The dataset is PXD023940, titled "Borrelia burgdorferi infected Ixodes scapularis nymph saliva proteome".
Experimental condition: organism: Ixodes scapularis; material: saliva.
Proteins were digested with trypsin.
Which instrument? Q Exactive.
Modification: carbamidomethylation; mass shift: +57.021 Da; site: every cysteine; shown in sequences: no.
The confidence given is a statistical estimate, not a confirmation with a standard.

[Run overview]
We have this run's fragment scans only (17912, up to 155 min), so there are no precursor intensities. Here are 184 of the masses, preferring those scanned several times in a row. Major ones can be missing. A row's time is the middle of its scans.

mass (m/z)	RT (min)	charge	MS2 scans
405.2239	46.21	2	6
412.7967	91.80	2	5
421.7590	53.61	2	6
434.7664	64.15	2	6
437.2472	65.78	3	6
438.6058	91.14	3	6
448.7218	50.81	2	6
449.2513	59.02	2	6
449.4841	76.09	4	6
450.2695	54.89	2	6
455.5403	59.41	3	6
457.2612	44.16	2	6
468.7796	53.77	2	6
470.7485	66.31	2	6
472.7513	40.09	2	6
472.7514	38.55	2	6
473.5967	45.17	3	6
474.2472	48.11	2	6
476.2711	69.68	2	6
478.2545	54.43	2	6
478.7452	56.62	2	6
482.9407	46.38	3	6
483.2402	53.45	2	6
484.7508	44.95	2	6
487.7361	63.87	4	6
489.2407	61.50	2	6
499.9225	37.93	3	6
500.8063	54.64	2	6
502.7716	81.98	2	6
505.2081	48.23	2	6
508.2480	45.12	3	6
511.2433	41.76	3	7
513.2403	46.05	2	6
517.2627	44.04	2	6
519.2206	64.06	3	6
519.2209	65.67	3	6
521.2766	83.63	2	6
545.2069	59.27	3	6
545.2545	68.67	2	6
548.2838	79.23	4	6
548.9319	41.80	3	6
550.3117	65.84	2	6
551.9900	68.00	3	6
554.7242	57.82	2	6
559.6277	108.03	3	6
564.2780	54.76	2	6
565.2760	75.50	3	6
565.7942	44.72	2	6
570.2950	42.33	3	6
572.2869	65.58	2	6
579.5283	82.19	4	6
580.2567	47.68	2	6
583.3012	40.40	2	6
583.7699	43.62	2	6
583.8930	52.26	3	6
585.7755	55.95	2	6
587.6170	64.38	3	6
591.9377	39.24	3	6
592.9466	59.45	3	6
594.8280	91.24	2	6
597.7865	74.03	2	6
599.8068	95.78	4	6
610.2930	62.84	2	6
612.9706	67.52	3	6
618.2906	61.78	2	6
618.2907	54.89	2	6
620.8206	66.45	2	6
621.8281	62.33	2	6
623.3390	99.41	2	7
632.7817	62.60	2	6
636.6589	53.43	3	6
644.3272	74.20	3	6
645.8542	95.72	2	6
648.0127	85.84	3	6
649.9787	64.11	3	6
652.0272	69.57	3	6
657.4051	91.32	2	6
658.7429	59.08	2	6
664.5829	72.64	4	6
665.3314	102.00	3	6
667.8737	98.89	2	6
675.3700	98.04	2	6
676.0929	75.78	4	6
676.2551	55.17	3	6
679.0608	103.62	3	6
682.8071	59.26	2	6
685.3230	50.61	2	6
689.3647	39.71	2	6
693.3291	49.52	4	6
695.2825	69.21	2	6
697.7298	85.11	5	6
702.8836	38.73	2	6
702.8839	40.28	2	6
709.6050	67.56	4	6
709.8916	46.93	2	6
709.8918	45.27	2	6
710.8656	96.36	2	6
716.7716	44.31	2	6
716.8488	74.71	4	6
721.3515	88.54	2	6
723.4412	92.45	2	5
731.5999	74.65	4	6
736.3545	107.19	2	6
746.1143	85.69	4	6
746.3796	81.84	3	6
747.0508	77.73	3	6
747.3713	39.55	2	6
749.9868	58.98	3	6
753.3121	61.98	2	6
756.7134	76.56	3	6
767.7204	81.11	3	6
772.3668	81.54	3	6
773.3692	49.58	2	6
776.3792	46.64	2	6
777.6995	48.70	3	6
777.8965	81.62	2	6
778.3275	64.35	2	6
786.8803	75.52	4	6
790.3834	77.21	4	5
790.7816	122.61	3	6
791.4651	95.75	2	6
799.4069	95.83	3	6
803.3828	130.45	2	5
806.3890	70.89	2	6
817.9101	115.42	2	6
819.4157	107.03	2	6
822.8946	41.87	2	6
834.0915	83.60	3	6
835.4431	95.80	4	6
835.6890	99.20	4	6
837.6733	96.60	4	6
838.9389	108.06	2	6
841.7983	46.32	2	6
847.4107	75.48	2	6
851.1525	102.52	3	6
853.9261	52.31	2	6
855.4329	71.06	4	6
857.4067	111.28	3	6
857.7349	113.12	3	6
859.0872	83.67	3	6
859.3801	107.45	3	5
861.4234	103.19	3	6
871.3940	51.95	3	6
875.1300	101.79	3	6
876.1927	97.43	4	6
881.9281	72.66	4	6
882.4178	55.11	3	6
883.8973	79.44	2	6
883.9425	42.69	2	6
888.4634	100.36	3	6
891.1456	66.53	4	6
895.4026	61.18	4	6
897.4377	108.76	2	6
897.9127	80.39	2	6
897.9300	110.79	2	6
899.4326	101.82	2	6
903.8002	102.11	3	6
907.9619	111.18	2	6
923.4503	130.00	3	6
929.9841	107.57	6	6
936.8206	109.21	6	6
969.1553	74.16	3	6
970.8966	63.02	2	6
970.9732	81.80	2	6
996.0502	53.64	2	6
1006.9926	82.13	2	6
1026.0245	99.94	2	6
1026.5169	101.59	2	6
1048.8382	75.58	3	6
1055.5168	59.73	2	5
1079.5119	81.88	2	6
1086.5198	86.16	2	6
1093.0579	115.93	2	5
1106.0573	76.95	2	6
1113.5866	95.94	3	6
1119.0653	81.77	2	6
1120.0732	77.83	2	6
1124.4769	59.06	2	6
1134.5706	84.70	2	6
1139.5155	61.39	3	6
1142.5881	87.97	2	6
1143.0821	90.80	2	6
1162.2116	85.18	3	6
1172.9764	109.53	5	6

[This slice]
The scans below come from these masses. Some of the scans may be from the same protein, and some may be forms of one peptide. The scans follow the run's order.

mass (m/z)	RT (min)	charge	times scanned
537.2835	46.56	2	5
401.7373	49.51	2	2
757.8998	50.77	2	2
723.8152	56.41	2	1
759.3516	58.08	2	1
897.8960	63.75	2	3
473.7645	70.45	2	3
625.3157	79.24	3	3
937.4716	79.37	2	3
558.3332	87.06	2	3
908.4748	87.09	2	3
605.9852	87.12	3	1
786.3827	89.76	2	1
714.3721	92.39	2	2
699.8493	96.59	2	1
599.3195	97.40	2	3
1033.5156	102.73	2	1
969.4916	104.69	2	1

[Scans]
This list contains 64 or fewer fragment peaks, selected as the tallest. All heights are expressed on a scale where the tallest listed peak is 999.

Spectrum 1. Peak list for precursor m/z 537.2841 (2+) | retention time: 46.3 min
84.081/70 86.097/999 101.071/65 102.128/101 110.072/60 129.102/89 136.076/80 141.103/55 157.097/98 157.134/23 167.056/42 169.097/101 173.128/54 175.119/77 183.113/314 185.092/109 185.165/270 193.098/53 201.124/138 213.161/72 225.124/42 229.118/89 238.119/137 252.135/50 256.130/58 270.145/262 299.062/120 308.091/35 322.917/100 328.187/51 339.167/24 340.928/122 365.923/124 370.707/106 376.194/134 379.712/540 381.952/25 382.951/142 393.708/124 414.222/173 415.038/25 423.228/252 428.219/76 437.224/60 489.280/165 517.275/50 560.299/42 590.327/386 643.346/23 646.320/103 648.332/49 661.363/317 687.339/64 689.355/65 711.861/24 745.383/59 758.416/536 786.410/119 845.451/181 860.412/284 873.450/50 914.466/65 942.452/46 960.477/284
Assignment: VIDVESTGPR selected as M+1 [weak]; alternatively LDIQDINSR [very weak]
More than one sequence is compatible with the scan.
Source protein: Actin depolymerizing factor, putative (8053400, B7PMY6), if the peptide is right
Peak labels (top candidate): {"immonium L/I": 86.097, "y8": 860.412, "a2": 185.165, "TGP-H2O internal": 238.119, "y6": 646.320, "y1": 175.119, "b2": 213.161, "y7": 745.383, "TGP internal": 256.130, "b3": 328.187, "y5": 517.275}

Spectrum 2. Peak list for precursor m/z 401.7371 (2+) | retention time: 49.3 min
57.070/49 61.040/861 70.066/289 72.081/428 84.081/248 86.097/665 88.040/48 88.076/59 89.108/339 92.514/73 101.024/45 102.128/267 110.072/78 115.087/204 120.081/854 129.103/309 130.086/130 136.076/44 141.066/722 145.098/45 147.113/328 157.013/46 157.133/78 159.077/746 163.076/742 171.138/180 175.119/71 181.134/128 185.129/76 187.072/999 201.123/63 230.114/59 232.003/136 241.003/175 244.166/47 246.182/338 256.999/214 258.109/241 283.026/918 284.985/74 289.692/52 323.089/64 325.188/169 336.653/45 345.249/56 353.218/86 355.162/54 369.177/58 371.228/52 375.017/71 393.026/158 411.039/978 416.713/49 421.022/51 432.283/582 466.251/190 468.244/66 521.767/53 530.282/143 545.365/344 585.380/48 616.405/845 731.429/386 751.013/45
Assignment: ADALSVVK [very strong]
Source protein: ML domain-containing protein, putative (8054086, B7PL51)
Peak labels: {"b2": 187.072, "y6": 616.405, "a2": 159.077, "immonium L/I": 86.097, "y4": 432.283, "immonium V": 72.081, "y7": 731.429, "y5": 545.365, "y2": 246.182, "y1": 147.113, "y1-H2O": 129.103, "immonium K-NH3": 84.081, "b3": 258.109, "y1-NH3": 130.086, "a3": 230.114, "y3": 345.249, "ALSV internal": 371.228, "immonium D": 88.040}

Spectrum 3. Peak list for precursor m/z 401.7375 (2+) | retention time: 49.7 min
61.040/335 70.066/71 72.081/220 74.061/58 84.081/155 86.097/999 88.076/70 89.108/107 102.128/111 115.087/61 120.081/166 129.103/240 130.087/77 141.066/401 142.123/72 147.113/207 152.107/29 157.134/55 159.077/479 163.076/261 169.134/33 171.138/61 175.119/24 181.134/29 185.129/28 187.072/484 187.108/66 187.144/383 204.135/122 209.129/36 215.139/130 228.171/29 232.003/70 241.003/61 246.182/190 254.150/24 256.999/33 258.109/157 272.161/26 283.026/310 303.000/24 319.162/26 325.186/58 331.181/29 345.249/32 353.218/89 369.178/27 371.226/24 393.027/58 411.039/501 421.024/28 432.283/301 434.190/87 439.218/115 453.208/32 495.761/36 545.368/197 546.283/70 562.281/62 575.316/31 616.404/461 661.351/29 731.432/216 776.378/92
Same precursor as scan 2 and at about the same time. Shared peaks include that scan's b3, y1, y2, y3, y4, y5, y6 and y7.
Assignment: ADALSVVK [very strong]
Source protein: ML domain-containing protein, putative (8054086, B7PL51)
Peak labels: {"immonium L/I": 86.097, "b2": 187.072, "a2": 159.077, "y6": 616.404, "y4": 432.283, "y1-H2O": 129.103, "immonium V": 72.081, "y7": 731.432, "y1": 147.113, "y5": 545.368, "y2": 246.182, "b3": 258.109, "immonium K-NH3": 84.081, "y1-NH3": 130.087, "SV internal": 187.108, "AL-CO internal": 157.134, "y3": 345.249, "y2-H2O": 228.171, "AL internal": 185.129, "ALS internal": 272.161, "ALS-H2O internal": 254.150}

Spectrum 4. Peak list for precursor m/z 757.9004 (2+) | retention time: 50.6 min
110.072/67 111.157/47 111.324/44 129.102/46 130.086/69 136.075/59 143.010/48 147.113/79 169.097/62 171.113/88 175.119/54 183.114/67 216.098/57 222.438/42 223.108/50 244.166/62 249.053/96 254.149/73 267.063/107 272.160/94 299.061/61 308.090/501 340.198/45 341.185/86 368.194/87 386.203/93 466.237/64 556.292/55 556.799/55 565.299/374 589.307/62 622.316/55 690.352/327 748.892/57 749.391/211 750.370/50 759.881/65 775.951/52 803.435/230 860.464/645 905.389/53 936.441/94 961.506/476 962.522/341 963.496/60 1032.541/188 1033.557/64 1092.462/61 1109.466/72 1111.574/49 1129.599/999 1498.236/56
Assignment: LGTNPATGLTSQQAR [very strong]
Source protein: Sodium/potassium-transporting ATPase subunit alpha (A0A4D5S1R3)
Peak labels: {"y11": 1129.599, "y8": 860.464, "y9": 961.506, "y11++": 565.299, "y6": 690.352, "y7": 803.435, "precursor-NH3++": 749.391, "y10": 1032.541, "b3": 272.160, "b4": 386.203, "b2": 171.113, "b4-H2O": 368.194, "b3-H2O": 254.149, "b5-NH3": 466.237, "y5": 589.307, "a3": 244.166, "PA internal": 169.097, "precursor-H2O++": 748.892, "TN internal": 216.098, "y11-H2O++ 13C": 556.799, "y12++": 622.316, "y11-H2O++": 556.292, "y1": 175.119, "y11-H2O": 1111.574}

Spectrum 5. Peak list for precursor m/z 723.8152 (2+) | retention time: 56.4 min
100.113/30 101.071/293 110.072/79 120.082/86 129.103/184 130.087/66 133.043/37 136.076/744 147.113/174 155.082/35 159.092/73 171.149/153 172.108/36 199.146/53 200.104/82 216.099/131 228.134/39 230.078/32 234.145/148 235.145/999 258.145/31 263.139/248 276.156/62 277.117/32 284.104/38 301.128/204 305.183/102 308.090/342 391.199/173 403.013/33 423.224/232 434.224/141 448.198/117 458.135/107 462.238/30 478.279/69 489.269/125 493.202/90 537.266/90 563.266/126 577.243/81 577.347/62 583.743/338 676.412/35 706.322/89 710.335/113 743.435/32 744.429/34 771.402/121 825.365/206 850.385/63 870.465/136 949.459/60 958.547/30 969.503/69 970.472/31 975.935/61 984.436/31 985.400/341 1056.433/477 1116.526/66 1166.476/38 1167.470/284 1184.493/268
Assignment: YVQACDFEEASK [very strong]
Source protein: Actin depolymerizing factor, putative (8053400, B7PMY6)
Peak labels: {"a2": 235.145, "immonium Y": 136.076, "y9": 1056.433, "y8": 985.400, "y10-H2O++": 583.743, "immonium Q": 101.071, "y10-NH3": 1167.470, "y10": 1184.493, "b2": 263.139, "y7": 825.365, "y1-H2O": 129.103, "y1": 147.113, "b3": 391.199, "y2": 234.145, "y4": 434.224, "y5": 563.266, "y6": 710.335, "y3": 305.183, "y8++": 493.202, "immonium F": 120.082, "QA internal": 200.104, "y1-NH3": 130.087, "VQ internal": 228.134, "y10-H2O": 1166.476, "immonium C(cam)": 133.043, "QA-CO internal": 172.108, "FE internal": 277.117, "b4": 462.238}

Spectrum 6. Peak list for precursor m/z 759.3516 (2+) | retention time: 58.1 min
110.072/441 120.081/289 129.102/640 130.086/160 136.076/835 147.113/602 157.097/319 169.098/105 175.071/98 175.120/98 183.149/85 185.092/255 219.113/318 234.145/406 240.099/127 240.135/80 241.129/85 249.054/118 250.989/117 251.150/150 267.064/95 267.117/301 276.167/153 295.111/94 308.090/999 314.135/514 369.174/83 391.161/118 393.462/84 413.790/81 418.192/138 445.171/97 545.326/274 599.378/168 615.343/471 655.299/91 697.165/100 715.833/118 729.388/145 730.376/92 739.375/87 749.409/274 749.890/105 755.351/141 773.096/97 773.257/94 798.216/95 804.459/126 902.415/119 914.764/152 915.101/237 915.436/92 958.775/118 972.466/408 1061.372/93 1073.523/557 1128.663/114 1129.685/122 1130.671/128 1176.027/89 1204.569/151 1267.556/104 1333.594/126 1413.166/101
Assignment: SPEMTNENPLETR [very strong]
Source protein: Sodium/potassium-transporting ATPase subunit alpha (A0A4D5S1R3)
Peak labels: {"y9": 1073.523, "b3": 314.135, "y5": 615.343, "y8": 972.466, "a2": 157.097, "b2": 185.092, "y2": 276.167, "y10": 1204.569, "y6": 729.388, "y11": 1333.594, "y12++": 715.833, "y1": 175.120, "b4": 445.171}

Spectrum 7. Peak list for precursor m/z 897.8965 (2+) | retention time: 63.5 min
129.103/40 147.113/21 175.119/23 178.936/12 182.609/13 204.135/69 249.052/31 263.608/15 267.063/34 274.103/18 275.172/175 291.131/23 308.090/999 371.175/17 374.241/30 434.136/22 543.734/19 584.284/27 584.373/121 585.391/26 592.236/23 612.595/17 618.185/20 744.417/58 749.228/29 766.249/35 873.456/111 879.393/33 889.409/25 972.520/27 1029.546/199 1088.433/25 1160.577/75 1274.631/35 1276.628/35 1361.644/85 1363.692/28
Assignment: SDACSNMGVECPLVAGK [very strong]
Source protein: ML domain-containing protein, putative (8054086, B7PL51)
Peak labels: {"y10": 1029.546, "y3": 275.172, "y6": 584.373, "y8": 873.456, "y13": 1361.644, "y11": 1160.577, "y2": 204.135, "y7": 744.417, "y1-H2O": 129.103, "y12": 1274.631, "b7": 766.249, "y4": 374.241, "b7-NH3": 749.228, "y9": 972.520, "b4": 434.136, "y1": 147.113, "b6-NH3": 618.185, "b3": 274.103, "CPL internal": 371.175}

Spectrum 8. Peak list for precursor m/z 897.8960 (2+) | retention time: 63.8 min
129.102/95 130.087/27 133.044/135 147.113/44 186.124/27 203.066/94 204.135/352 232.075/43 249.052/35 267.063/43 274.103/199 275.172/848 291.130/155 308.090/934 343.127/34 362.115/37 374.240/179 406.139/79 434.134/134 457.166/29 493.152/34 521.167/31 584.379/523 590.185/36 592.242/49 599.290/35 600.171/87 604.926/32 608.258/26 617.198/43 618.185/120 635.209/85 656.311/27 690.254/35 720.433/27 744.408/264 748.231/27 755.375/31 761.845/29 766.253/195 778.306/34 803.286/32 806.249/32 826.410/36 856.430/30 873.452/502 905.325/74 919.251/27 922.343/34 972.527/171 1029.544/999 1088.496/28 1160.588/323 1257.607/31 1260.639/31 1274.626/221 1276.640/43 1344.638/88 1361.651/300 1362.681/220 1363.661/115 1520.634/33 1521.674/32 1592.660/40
The same precursor as scan 7 and at about the same time. Shared peaks include that scan's y6, y7, y8, y9, y10, y11, y12 and y13.
Assignment: SDACSNMGVECPLVAGK [very strong]
Source protein: ML domain-containing protein, putative (8054086, B7PL51)
Peak labels: {"y10": 1029.544, "y3": 275.172, "y6": 584.379, "y8": 873.452, "y2": 204.135, "y11": 1160.588, "y13": 1361.651, "y7": 744.408, "y12": 1274.626, "b3": 274.103, "b7": 766.253, "y4": 374.240, "y9": 972.527, "immonium C(cam)": 133.044, "b4": 434.134, "b6-NH3": 618.185, "y1-H2O": 129.102, "b2": 203.066, "y13-NH3": 1344.638, "b6": 635.209, "a4": 406.139, "b9-NH3": 905.325, "y1": 147.113, "b6-H2O": 617.198, "AC internal": 232.075, "CSN internal": 362.115, "b9": 922.343, "CSNM internal": 493.152, "b14": 1520.634, "y14": 1521.674, "b8-NH3": 806.249, "y12-NH3": 1257.607, "b5": 521.167, "y8-NH3": 856.430, "y2-H2O": 186.124, "y1-NH3": 130.087, "b7-H2O": 748.231}

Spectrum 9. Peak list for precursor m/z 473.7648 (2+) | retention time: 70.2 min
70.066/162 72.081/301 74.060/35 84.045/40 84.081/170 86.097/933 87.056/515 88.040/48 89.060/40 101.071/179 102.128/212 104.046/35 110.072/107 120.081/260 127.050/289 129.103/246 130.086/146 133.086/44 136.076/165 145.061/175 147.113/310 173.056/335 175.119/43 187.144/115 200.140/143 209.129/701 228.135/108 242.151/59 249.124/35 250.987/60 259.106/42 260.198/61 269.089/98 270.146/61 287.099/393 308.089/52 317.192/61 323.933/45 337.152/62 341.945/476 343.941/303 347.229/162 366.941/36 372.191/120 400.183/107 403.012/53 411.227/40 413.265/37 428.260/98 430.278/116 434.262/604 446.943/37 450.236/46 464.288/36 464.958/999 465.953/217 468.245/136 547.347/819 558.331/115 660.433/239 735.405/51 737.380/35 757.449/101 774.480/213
Assignment: GDNLLSSLK [very strong]
Source protein: Putative cytotoxin-like protein (A0A4D5RMU9)
Peak labels: {"immonium L/I": 86.097, "y5": 547.347, "y4": 434.262, "immonium N": 87.056, "b3": 287.099, "b2": 173.056, "y1": 147.113, "y1-H2O": 129.103, "y6": 660.433, "y7": 774.480, "a2": 145.061, "immonium K-NH3": 84.081, "y3": 347.229, "y1-NH3": 130.086, "a4": 372.191, "b4": 400.183, "y7-NH3": 757.449, "b3-H2O": 269.089, "y2": 260.198, "immonium D": 88.040, "a3": 259.106}

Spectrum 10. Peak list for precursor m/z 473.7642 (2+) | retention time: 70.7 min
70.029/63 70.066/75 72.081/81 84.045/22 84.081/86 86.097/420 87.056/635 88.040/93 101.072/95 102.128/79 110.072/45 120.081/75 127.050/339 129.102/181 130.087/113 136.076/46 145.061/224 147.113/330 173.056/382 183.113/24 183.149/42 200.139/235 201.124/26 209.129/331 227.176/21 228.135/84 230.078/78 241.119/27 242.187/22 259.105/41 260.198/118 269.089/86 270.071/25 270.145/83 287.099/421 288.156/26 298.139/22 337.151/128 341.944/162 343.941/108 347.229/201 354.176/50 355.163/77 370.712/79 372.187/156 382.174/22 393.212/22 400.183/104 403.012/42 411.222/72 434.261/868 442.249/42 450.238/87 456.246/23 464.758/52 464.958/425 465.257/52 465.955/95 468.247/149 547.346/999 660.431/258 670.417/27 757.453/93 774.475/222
Same precursor as scan 9. Shared peaks include scan 9's b4, y1, y2, y3, y4, y5, y6 and y7.
Assignment: GDNLLSSLK [very strong]
Source protein: Putative cytotoxin-like protein (A0A4D5RMU9)
Peak labels: {"y5": 547.346, "y4": 434.261, "immonium N": 87.056, "b3": 287.099, "immonium L/I": 86.097, "b2": 173.056, "y1": 147.113, "y6": 660.431, "NL-CO internal": 200.139, "a2": 145.061, "y7": 774.475, "y3": 347.229, "y1-H2O": 129.102, "a4": 372.187, "y2": 260.198, "y1-NH3": 130.087, "b4": 400.183, "immonium D": 88.040, "y7-NH3": 757.453, "immonium K-NH3": 84.081, "b3-H2O": 269.089, "NL internal": 228.135, "LSS-H2O internal": 270.145, "DN internal": 230.078, "precursor-NH3++": 465.257, "precursor-H2O++": 464.758, "a3": 259.105, "LSS internal": 288.156, "LS internal": 201.124, "b3-NH3": 270.071, "LS-H2O internal": 183.113, "DNLL internal": 456.246, "y2-H2O": 242.187, "b4-H2O": 382.174, "LL internal": 227.176}

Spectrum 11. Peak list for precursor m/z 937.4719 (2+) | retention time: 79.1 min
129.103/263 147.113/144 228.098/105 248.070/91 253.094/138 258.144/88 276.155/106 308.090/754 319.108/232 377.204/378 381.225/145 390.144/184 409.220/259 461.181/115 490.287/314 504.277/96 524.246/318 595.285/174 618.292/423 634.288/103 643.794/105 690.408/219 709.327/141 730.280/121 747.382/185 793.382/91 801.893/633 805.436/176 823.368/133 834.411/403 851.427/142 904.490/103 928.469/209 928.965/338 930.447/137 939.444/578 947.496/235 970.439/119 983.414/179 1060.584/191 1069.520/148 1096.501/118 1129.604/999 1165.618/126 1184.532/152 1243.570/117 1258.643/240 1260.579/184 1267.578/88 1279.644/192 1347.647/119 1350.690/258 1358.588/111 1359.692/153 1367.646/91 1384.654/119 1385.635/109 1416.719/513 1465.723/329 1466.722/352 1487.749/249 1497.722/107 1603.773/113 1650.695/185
Assignment: ATVHDANNFVDTVLTEK [very strong]
Source protein: Putative cytotoxin-like protein (A0A4D5RMU9)
Peak labels: {"y14++": 801.893, "y3": 377.204, "y13 13C": 1466.722, "precursor-NH3++": 928.965, "y13": 1465.723, "b5": 524.246, "y4": 490.287, "y1-H2O": 129.103, "b4": 409.220, "y12": 1350.690, "y6": 690.408, "precursor-H2O++": 928.469, "y11": 1279.644, "y7": 805.436, "b6": 595.285, "b11": 1184.532, "b10": 1069.520, "a4": 381.225, "y1": 147.113, "y15++": 851.427, "b7": 709.327, "HD internal": 253.094, "b8": 823.368, "y10": 1165.618, "b9": 970.439, "b13": 1384.654, "b14": 1497.722, "y2": 276.155, "y8": 904.490, "b12-H2O++": 634.288, "y14-NH3++": 793.382, "y2-H2O": 258.144, "b12-H2O": 1267.578}

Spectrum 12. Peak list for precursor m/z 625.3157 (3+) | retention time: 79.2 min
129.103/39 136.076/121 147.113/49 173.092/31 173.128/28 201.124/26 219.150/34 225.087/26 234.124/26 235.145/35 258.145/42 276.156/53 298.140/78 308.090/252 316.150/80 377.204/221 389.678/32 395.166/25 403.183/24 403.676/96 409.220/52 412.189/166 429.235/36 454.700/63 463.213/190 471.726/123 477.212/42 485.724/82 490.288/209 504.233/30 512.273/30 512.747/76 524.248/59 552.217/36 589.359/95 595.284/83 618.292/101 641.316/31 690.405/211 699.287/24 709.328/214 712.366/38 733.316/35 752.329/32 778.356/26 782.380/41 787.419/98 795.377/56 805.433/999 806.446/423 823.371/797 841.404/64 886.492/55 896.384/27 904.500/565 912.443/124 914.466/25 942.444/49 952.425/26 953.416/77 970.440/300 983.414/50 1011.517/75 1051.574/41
Same neutral mass as scan 11, at another charge and at about the same time. Shared peaks include scan 11's b9, y1, y2, y3, y4, y6, y7 and y8.
Assignment: ATVHDANNFVDTVLTEK [very strong]
Source protein: Putative cytotoxin-like protein (A0A4D5RMU9)
Peak labels: {"y7": 805.433, "b8": 823.371, "y8": 904.500, "b9": 970.440, "y3": 377.204, "b7": 709.328, "y6": 690.405, "y4": 490.288, "b8++": 412.189, "y7-H2O": 787.419, "b8-NH3++": 403.676, "y5": 589.359, "b6": 595.284, "b9++": 485.724, "VDT internal": 316.150, "VDT-H2O internal": 298.140, "b9-NH3": 953.416, "b5": 524.248, "a8": 795.377, "y8-H2O": 886.492, "y2": 276.156, "b4": 409.220, "a9": 942.444, "y1": 147.113, "b9-NH3++": 477.212, "y2-H2O": 258.145, "y9": 1051.574, "y1-H2O": 129.103, "DTVL internal": 429.235, "b2": 173.092, "TV-CO internal": 173.128, "TV internal": 201.124, "b9-H2O": 952.425, "b8-H2O++": 403.183}

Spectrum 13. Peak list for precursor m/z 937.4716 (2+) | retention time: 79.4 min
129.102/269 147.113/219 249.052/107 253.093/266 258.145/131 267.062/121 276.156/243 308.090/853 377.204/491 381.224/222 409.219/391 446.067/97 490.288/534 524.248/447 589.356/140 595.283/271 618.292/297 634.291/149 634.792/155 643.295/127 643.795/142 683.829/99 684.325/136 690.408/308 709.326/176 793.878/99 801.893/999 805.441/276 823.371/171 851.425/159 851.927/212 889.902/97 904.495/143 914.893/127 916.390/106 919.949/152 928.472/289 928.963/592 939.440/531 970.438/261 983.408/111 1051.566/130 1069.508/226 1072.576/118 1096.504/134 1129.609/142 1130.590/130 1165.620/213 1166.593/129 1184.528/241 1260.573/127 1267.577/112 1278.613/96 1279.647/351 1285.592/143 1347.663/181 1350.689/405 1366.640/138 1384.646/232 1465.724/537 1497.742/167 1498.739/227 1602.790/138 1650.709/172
The same precursor as scan 11 and at about the same time. The peaks in common include scan 11's y7, y8, y10, y11, y12, y13, y14++ and y15++.
Assignment: ATVHDANNFVDTVLTEK [very strong]
Source protein: Putative cytotoxin-like protein (A0A4D5RMU9)
Peak labels: {"y14++": 801.893, "precursor-NH3++": 928.963, "y13": 1465.724, "y4": 490.288, "y3": 377.204, "b5": 524.248, "y12": 1350.689, "b4": 409.219, "y11": 1279.647, "y6": 690.408, "precursor-H2O++": 928.472, "y7": 805.441, "b6": 595.283, "y1-H2O": 129.102, "HD internal": 253.093, "b9": 970.438, "y2": 276.156, "b11": 1184.528, "b13": 1384.646, "b14 13C": 1498.739, "b10": 1069.508, "a4": 381.224, "y1": 147.113, "y10": 1165.620, "y15++ 13C": 851.927, "b7": 709.326, "b8": 823.371, "b14": 1497.742, "y15++": 851.425, "b12-H2O++ 13C": 634.792, "b12-H2O++": 634.291, "b12": 1285.592, "y8": 904.495, "b12++ 13C": 643.795, "y5": 589.356, "b13-H2O": 1366.640, "y14": 1602.790, "b13-NH3++": 684.325, "y2-H2O": 258.145, "y9": 1051.566, "b12++": 643.295, "b12-H2O": 1267.577, "b13-H2O++": 683.829}

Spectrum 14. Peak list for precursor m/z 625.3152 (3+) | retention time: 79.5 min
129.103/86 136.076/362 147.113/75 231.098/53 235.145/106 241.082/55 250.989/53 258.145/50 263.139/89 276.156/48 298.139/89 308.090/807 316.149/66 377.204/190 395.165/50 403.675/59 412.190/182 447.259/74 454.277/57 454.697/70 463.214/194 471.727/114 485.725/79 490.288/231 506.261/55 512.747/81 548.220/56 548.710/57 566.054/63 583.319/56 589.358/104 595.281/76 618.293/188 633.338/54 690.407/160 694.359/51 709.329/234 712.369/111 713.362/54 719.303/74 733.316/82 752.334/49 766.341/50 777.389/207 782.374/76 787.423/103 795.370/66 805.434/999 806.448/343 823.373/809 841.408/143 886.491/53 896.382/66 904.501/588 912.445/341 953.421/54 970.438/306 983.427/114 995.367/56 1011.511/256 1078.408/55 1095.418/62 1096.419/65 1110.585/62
Same precursor as scan 12 and at about the same time. The peaks in common include scan 12's y1, y2, y3, y4, y5, y6, y7 and y8.
Assignment: ATVHDANNFVDTVLTEK [very strong]
Source protein: Putative cytotoxin-like protein (A0A4D5RMU9)
Peak labels: {"y7": 805.434, "b8": 823.373, "y8": 904.501, "b9": 970.438, "b7": 709.329, "y4": 490.288, "y3": 377.204, "b8++": 412.190, "y6": 690.407, "y5": 589.358, "y7-H2O": 787.423, "VDT-H2O internal": 298.139, "y1-H2O": 129.103, "b9++": 485.725, "b6": 595.281, "y1": 147.113, "VDT internal": 316.149, "b8-NH3++": 403.675, "b9-NH3": 953.421, "TE internal": 231.098, "y8-H2O": 886.491, "y2-H2O": 258.145, "y2": 276.156}

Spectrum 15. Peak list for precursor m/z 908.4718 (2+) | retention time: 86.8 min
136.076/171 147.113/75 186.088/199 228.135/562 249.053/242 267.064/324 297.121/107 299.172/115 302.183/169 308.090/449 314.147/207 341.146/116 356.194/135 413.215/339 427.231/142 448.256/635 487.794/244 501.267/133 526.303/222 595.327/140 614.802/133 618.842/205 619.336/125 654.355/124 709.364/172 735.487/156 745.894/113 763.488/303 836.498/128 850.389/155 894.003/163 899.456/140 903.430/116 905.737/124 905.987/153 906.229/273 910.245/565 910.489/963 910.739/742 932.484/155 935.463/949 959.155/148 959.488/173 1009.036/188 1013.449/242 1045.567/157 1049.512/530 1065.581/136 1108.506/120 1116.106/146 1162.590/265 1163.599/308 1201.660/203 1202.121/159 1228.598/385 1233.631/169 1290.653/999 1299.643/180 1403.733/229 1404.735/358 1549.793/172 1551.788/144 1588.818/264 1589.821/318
Assignment: VQGQIGALNPENFPGFK [very strong]
Source protein: ML domain-containing protein, putative (8054086, B7PL51)
Peak labels: {"y12": 1290.653, "y8": 935.463, "y4": 448.256, "b2": 228.135, "y9": 1049.512, "y13 13C": 1404.735, "b4": 413.215, "y15 13C": 1589.821, "y10 13C": 1163.599, "y10": 1162.590, "y15": 1588.818, "y13": 1403.733, "b5": 526.303, "QGQ internal": 314.147, "y6": 709.364, "y11": 1233.631, "QGQI internal": 427.231, "y5": 595.327, "GQIG internal": 356.194, "b7": 654.355, "NPE internal": 341.146, "GQI internal": 299.172, "y1": 147.113}

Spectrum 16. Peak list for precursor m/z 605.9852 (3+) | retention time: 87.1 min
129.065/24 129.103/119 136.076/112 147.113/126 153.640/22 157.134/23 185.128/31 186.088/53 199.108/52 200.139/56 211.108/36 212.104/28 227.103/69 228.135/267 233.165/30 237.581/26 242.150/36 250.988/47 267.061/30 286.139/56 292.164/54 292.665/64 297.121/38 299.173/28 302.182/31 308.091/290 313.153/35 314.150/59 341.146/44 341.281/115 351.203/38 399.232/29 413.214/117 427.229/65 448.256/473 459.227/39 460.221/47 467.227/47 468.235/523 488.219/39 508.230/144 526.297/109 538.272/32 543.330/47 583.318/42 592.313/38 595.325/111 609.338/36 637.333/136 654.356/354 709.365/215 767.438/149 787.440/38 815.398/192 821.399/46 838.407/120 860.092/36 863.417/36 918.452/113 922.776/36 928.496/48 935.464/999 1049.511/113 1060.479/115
The same neutral mass as scan 15, in a different charge state and at about the same time. Recurring here: scan 15's b5, b7, y1, y4, y5, y6, y8 and y9.
Assignment: VQGQIGALNPENFPGFK [very strong]
Source protein: ML domain-containing protein, putative (8054086, B7PL51)
Peak labels: {"y8": 935.464, "y8++": 468.235, "y4": 448.256, "b7": 654.356, "b2": 228.135, "y6": 709.365, "b8": 767.438, "b7-NH3": 637.333, "y1": 147.113, "y7": 838.407, "y1-H2O": 129.103, "b4": 413.214, "y9": 1049.511, "y5": 595.325, "b5": 526.297, "PE internal": 227.103, "QGQI internal": 427.229, "a2": 200.139, "QG internal": 186.088, "PE-CO internal": 199.108, "NPE internal": 341.146, "b6": 583.318, "y8-H2O++": 459.227, "y3": 351.203, "QI internal": 242.150, "b2-NH3": 211.108, "AL internal": 185.128, "GQI internal": 299.173, "NP internal": 212.104, "GA internal": 129.065, "AL-CO internal": 157.134}

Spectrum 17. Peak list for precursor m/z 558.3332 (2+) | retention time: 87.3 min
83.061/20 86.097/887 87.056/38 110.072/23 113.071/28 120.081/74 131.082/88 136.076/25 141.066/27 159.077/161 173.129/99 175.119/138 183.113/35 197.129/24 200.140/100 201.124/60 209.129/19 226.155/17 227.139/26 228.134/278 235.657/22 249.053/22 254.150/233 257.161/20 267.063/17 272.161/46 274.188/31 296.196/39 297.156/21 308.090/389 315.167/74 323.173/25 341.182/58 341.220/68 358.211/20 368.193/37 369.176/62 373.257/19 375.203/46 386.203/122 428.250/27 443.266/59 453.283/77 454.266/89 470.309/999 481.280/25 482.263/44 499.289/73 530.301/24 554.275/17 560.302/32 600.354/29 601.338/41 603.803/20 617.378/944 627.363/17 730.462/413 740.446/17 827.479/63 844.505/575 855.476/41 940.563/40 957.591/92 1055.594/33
Assignment: ASLNLFPVVR [very strong]
Source protein: Putative cytotoxin-like protein (A0A4D5RMU9)
Peak labels: {"y4": 470.309, "y5": 617.378, "immonium L/I": 86.097, "y7": 844.505, "y6": 730.462, "LN internal": 228.134, "b3-H2O": 254.150, "b2": 159.077, "y1": 175.119, "b4": 386.203, "LN-CO internal": 200.140, "SL-CO internal": 173.129, "y8": 957.591, "a2": 131.082, "y4-NH3": 453.283, "immonium F": 120.081, "SLN internal": 315.167, "b5": 499.289, "LNL internal": 341.220, "y7-NH3": 827.479, "b4-NH3": 369.176, "SL internal": 201.124, "FPVV internal": 443.266, "NLF internal": 375.203, "b3": 272.161, "b5-NH3": 482.263, "y8-NH3": 940.563, "PVV internal": 296.196, "immonium N": 87.056, "b4-H2O": 368.193, "SL-H2O internal": 183.113, "y2": 274.188, "y5-NH3": 600.354, "b2-H2O": 141.066, "SLNL internal": 428.250, "b5-H2O": 481.280, "PV internal": 197.129, "SLN-H2O internal": 297.156, "a4": 358.211, "y2-NH3": 257.161, "y3": 373.257}

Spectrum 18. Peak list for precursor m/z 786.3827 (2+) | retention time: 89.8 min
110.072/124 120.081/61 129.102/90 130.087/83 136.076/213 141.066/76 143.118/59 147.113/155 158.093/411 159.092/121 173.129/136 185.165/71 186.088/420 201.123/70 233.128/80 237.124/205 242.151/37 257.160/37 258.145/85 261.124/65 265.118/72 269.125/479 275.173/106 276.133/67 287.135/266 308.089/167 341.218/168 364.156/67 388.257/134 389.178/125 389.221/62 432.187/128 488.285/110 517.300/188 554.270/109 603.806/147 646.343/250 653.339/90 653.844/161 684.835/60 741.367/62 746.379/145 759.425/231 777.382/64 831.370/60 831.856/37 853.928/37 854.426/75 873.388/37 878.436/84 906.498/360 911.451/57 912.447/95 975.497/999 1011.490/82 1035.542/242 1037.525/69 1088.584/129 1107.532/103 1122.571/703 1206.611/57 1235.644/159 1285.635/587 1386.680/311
Assignment: NATYSEFLEELQK [very strong]
Source protein: Actin depolymerizing factor, putative (8053400, B7PMY6)
Peak labels: {"y9": 1122.571, "y10": 1285.635, "b3-H2O": 269.125, "b2": 186.088, "a2": 158.093, "y7": 906.498, "y11": 1386.680, "b3": 287.135, "y5": 646.343, "y8": 1035.542, "y6": 759.425, "immonium Y": 136.076, "TY-CO internal": 237.124, "y4": 517.300, "y1": 147.113, "y3": 388.257, "b4-H2O": 432.187, "y2": 275.173, "y1-H2O": 129.102, "y2-NH3": 258.145, "y1-NH3": 130.087, "TY internal": 265.118, "precursor-H2O++": 777.382, "immonium F": 120.081, "y11-H2O++": 684.835, "y2-H2O": 257.160, "LQ internal": 242.151}

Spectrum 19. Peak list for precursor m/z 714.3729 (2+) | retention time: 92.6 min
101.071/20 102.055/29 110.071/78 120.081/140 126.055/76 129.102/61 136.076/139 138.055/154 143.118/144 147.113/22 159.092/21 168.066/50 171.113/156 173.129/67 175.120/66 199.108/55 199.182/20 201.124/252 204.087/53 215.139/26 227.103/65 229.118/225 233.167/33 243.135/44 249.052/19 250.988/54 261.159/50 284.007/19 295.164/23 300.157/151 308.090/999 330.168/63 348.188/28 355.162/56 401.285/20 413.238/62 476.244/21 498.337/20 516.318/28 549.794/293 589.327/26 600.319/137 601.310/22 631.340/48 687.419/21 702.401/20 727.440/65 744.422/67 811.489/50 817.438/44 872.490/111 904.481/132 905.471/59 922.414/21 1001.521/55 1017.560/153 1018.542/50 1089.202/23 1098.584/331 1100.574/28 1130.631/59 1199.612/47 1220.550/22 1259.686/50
Assignment: DITPEQLDDILR [very strong]
Source protein: Sodium/potassium-transporting ATPase subunit alpha (A0A4D5S1R3)
Peak labels: {"y9": 1098.584, "y9++": 549.794, "a2": 201.124, "b2": 229.118, "y10++": 600.319, "y7": 872.490, "y6": 744.422, "y1": 175.120, "b3": 330.168, "PEQ internal": 355.162, "y8": 1001.521, "y5": 631.340, "y10": 1199.612, "immonium E": 102.055, "y4": 516.318, "y3": 401.285, "immonium Q": 101.071}

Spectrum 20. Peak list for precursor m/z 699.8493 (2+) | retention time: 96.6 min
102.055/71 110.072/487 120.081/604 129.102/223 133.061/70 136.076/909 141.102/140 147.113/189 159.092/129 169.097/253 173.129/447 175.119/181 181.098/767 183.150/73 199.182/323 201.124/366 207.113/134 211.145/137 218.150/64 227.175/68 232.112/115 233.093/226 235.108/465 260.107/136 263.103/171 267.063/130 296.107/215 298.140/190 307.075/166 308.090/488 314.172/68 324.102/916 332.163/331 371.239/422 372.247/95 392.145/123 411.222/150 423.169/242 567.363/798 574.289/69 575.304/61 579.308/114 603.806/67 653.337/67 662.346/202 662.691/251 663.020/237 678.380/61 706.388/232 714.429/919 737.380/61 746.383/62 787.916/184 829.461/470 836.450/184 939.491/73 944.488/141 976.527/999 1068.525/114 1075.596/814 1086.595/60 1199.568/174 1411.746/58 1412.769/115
Assignment: YCVFDFPVPVR [very strong]
Source protein: Actin depolymerizing factor, putative (8053400, B7PMY6)
Peak labels: {"y8": 976.527, "y6": 714.429, "b2": 324.102, "immonium Y": 136.076, "y9": 1075.596, "y5": 567.363, "immonium F": 120.081, "y7": 829.461, "FD-CO internal": 235.108, "y3": 371.239, "b3": 423.169, "a2": 296.107, "y1": 175.119, "FD internal": 263.103, "CV internal": 260.107, "CV-CO internal": 232.112}

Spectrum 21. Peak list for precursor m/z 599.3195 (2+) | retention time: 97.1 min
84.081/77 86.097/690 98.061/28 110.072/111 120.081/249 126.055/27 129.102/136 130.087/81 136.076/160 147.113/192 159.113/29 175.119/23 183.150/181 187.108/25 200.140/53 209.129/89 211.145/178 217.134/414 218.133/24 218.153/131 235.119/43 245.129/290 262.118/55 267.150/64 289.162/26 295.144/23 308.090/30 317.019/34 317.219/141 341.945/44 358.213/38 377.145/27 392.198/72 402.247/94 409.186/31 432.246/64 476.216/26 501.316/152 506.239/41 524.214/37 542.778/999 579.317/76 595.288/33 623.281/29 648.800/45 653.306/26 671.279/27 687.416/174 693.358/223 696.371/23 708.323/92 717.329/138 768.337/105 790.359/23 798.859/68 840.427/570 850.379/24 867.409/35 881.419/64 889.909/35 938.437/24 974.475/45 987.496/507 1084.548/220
Assignment: IPFFNFDVAK [very strong]
Source protein: Putative cytotoxin-like protein (A0A4D5RMU9)
Peak labels: {"y9++": 542.778, "immonium L/I": 86.097, "y7": 840.427, "y8": 987.496, "PF-CO internal": 217.134, "PF internal": 245.129, "immonium F": 120.081, "y6": 693.358, "y9": 1084.548, "y1": 147.113, "a2": 183.150, "b2": 211.145, "y3": 317.219, "y1-H2O": 129.102, "y2": 218.153, "PFFNFD internal": 768.337, "y1-NH3": 130.087, "immonium K-NH3": 84.081, "y5": 579.317, "PFF internal": 392.198, "FF-CO internal": 267.150, "y4": 432.246, "b7": 881.419, "FN internal": 262.118, "y2-H2O": 200.140, "PFFN internal": 506.239, "b3": 358.213, "FNFD internal": 524.214, "FFN internal": 409.186, "NFD internal": 377.145, "PFFNF internal": 653.306, "NFDV internal": 476.216, "FF internal": 295.144}

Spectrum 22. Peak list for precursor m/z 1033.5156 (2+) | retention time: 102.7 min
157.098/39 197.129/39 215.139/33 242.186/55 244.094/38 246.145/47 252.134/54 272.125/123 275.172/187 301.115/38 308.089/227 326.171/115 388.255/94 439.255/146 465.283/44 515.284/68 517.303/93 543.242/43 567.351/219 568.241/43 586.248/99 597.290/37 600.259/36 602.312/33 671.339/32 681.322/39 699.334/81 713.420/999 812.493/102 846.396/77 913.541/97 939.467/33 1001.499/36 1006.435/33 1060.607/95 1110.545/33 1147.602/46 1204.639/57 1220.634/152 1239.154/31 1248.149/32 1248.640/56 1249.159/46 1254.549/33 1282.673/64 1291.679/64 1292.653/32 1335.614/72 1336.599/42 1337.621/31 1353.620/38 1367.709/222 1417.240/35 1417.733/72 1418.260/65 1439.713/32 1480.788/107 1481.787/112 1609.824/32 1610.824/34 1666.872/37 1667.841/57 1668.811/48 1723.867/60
Assignment: GVDAGGELFCFTVPVELKQ [very strong]
Source protein: ML domain-containing protein, putative (8054086, B7PL51)
Peak labels: {"y6": 713.420, "y11": 1367.709, "PVELK internal": 567.351, "y2": 275.172, "y10": 1220.634, "PVEL internal": 439.255, "b3": 272.125, "PVE internal": 326.171, "y12 13C": 1481.787, "y12": 1480.788, "y7": 812.493, "b7": 586.248, "y8": 913.541, "y9": 1060.607, "y3": 388.255, "y4": 517.303, "b8": 699.334, "b9": 846.396, "b13-H2O": 1335.614, "y15": 1723.867, "LK internal": 242.186, "b7-H2O": 568.241, "b8-H2O": 681.322, "b2": 157.098, "VP internal": 197.129, "DAG internal": 244.094, "b13": 1353.620, "DAGG internal": 301.115, "y14": 1666.872, "y13 13C": 1610.824, "y10-NH3++": 602.312, "b10": 1006.435, "b12": 1254.549, "a8": 671.339, "y13": 1609.824}

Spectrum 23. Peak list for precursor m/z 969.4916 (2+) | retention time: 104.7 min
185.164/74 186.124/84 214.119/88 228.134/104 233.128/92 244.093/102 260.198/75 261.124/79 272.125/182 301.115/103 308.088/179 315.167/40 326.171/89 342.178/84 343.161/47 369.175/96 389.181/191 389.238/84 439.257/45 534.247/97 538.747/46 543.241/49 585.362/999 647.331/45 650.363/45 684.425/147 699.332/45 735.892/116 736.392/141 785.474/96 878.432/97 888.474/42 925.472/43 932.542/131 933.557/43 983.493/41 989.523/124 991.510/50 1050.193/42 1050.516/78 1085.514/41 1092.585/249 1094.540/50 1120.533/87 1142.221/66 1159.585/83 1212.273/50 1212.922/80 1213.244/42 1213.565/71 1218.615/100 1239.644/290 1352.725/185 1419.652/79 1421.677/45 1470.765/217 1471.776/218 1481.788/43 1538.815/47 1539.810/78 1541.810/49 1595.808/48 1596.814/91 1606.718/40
Compared with scan 22, the neutral mass is about 128.05 Da lighter. The peaks in common include that scan's b3 and b8. Moved by the same mass: that scan's y6 to 585.362 (y5 here), y9 to 932.542 (y8 here), y10 to 1092.585 (y9 here), y11 to 1239.644 (y10 here), y12 to 1352.725 (y11 here).
Assignment: GVDAGGELFCFTVPVELK [very strong]
Source protein: ML domain-containing protein, putative (8054086, B7PL51)
Peak labels: {"y5": 585.362, "y10": 1239.644, "y9": 1092.585, "y11": 1352.725, "b3": 272.125, "y6": 684.425, "y8": 932.542, "DAGG internal": 301.115, "DAG internal": 244.093, "y7": 785.474, "y14 13C": 1596.814, "PVE internal": 326.171, "y3": 389.238, "y13 13C": 1539.810, "y2": 260.198, "y14": 1595.808, "b4": 343.161, "y13": 1538.815, "PVEL internal": 439.257, "b8": 699.332, "y12": 1481.788, "a4": 315.167}

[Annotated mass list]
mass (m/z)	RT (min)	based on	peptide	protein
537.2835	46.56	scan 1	VIDVESTGPR selected as M+1 (uncertain)	Actin depolymerizing factor, putative (B7PMY6), if the peptide is right
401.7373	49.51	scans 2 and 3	ADALSVVK	ML domain-containing protein, putative (B7PL51)
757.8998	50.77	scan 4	LGTNPATGLTSQQAR	Sodium/potassium-transporting ATPase subunit alpha (A0A4D5S1R3)
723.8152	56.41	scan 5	YVQACDFEEASK	Actin depolymerizing factor, putative (B7PMY6)
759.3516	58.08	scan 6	SPEMTNENPLETR	Sodium/potassium-transporting ATPase subunit alpha (A0A4D5S1R3)
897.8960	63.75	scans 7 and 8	SDACSNMGVECPLVAGK	ML domain-containing protein, putative (B7PL51)
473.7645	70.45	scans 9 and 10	GDNLLSSLK	Putative cytotoxin-like protein (A0A4D5RMU9)
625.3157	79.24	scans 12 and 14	ATVHDANNFVDTVLTEK	Putative cytotoxin-like protein (A0A4D5RMU9)
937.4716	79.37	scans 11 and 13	ATVHDANNFVDTVLTEK	Putative cytotoxin-like protein (A0A4D5RMU9)
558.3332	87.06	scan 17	ASLNLFPVVR	Putative cytotoxin-like protein (A0A4D5RMU9)
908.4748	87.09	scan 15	VQGQIGALNPENFPGFK	ML domain-containing protein, putative (B7PL51)
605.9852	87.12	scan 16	VQGQIGALNPENFPGFK	ML domain-containing protein, putative (B7PL51)
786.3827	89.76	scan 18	NATYSEFLEELQK	Actin depolymerizing factor, putative (B7PMY6)
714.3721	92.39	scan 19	DITPEQLDDILR	Sodium/potassium-transporting ATPase subunit alpha (A0A4D5S1R3)
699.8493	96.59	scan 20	YCVFDFPVPVR	Actin depolymerizing factor, putative (B7PMY6)
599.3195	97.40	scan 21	IPFFNFDVAK	Putative cytotoxin-like protein (A0A4D5RMU9)
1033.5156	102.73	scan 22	GVDAGGELFCFTVPVELKQ	ML domain-containing protein, putative (B7PL51)
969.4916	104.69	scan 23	GVDAGGELFCFTVPVELK	ML domain-containing protein, putative (B7PL51)

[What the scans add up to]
- Scans 2, 3, 7, 8, 15, 16, 22 and 23: 5 peptides of ML domain-containing protein, putative (8054086, B7PL51). These scans cover residues 48-55, 107-140 and 165-183 of its 183 residues.
- Scans 4, 6 and 19: 3 peptides of Sodium/potassium-transporting ATPase subunit alpha (A0A4D5S1R3). These scans cover residues 94-108, 267-279 and 711-722 of its 1062 residues.
- Scans 5, 18 and 20: 3 peptides of Actin depolymerizing factor, putative (8053400, B7PMY6). These scans cover residues 46-58, 65-75 and 124-135 of its 147 residues. Scan 1 may belong here too.
- Scans 9, 10, 11, 12, 13, 14, 17 and 21: 4 peptides of Putative cytotoxin-like protein (A0A4D5RMU9). These scans cover residues 18-34, 41-60 and 121-129 of its 220 residues.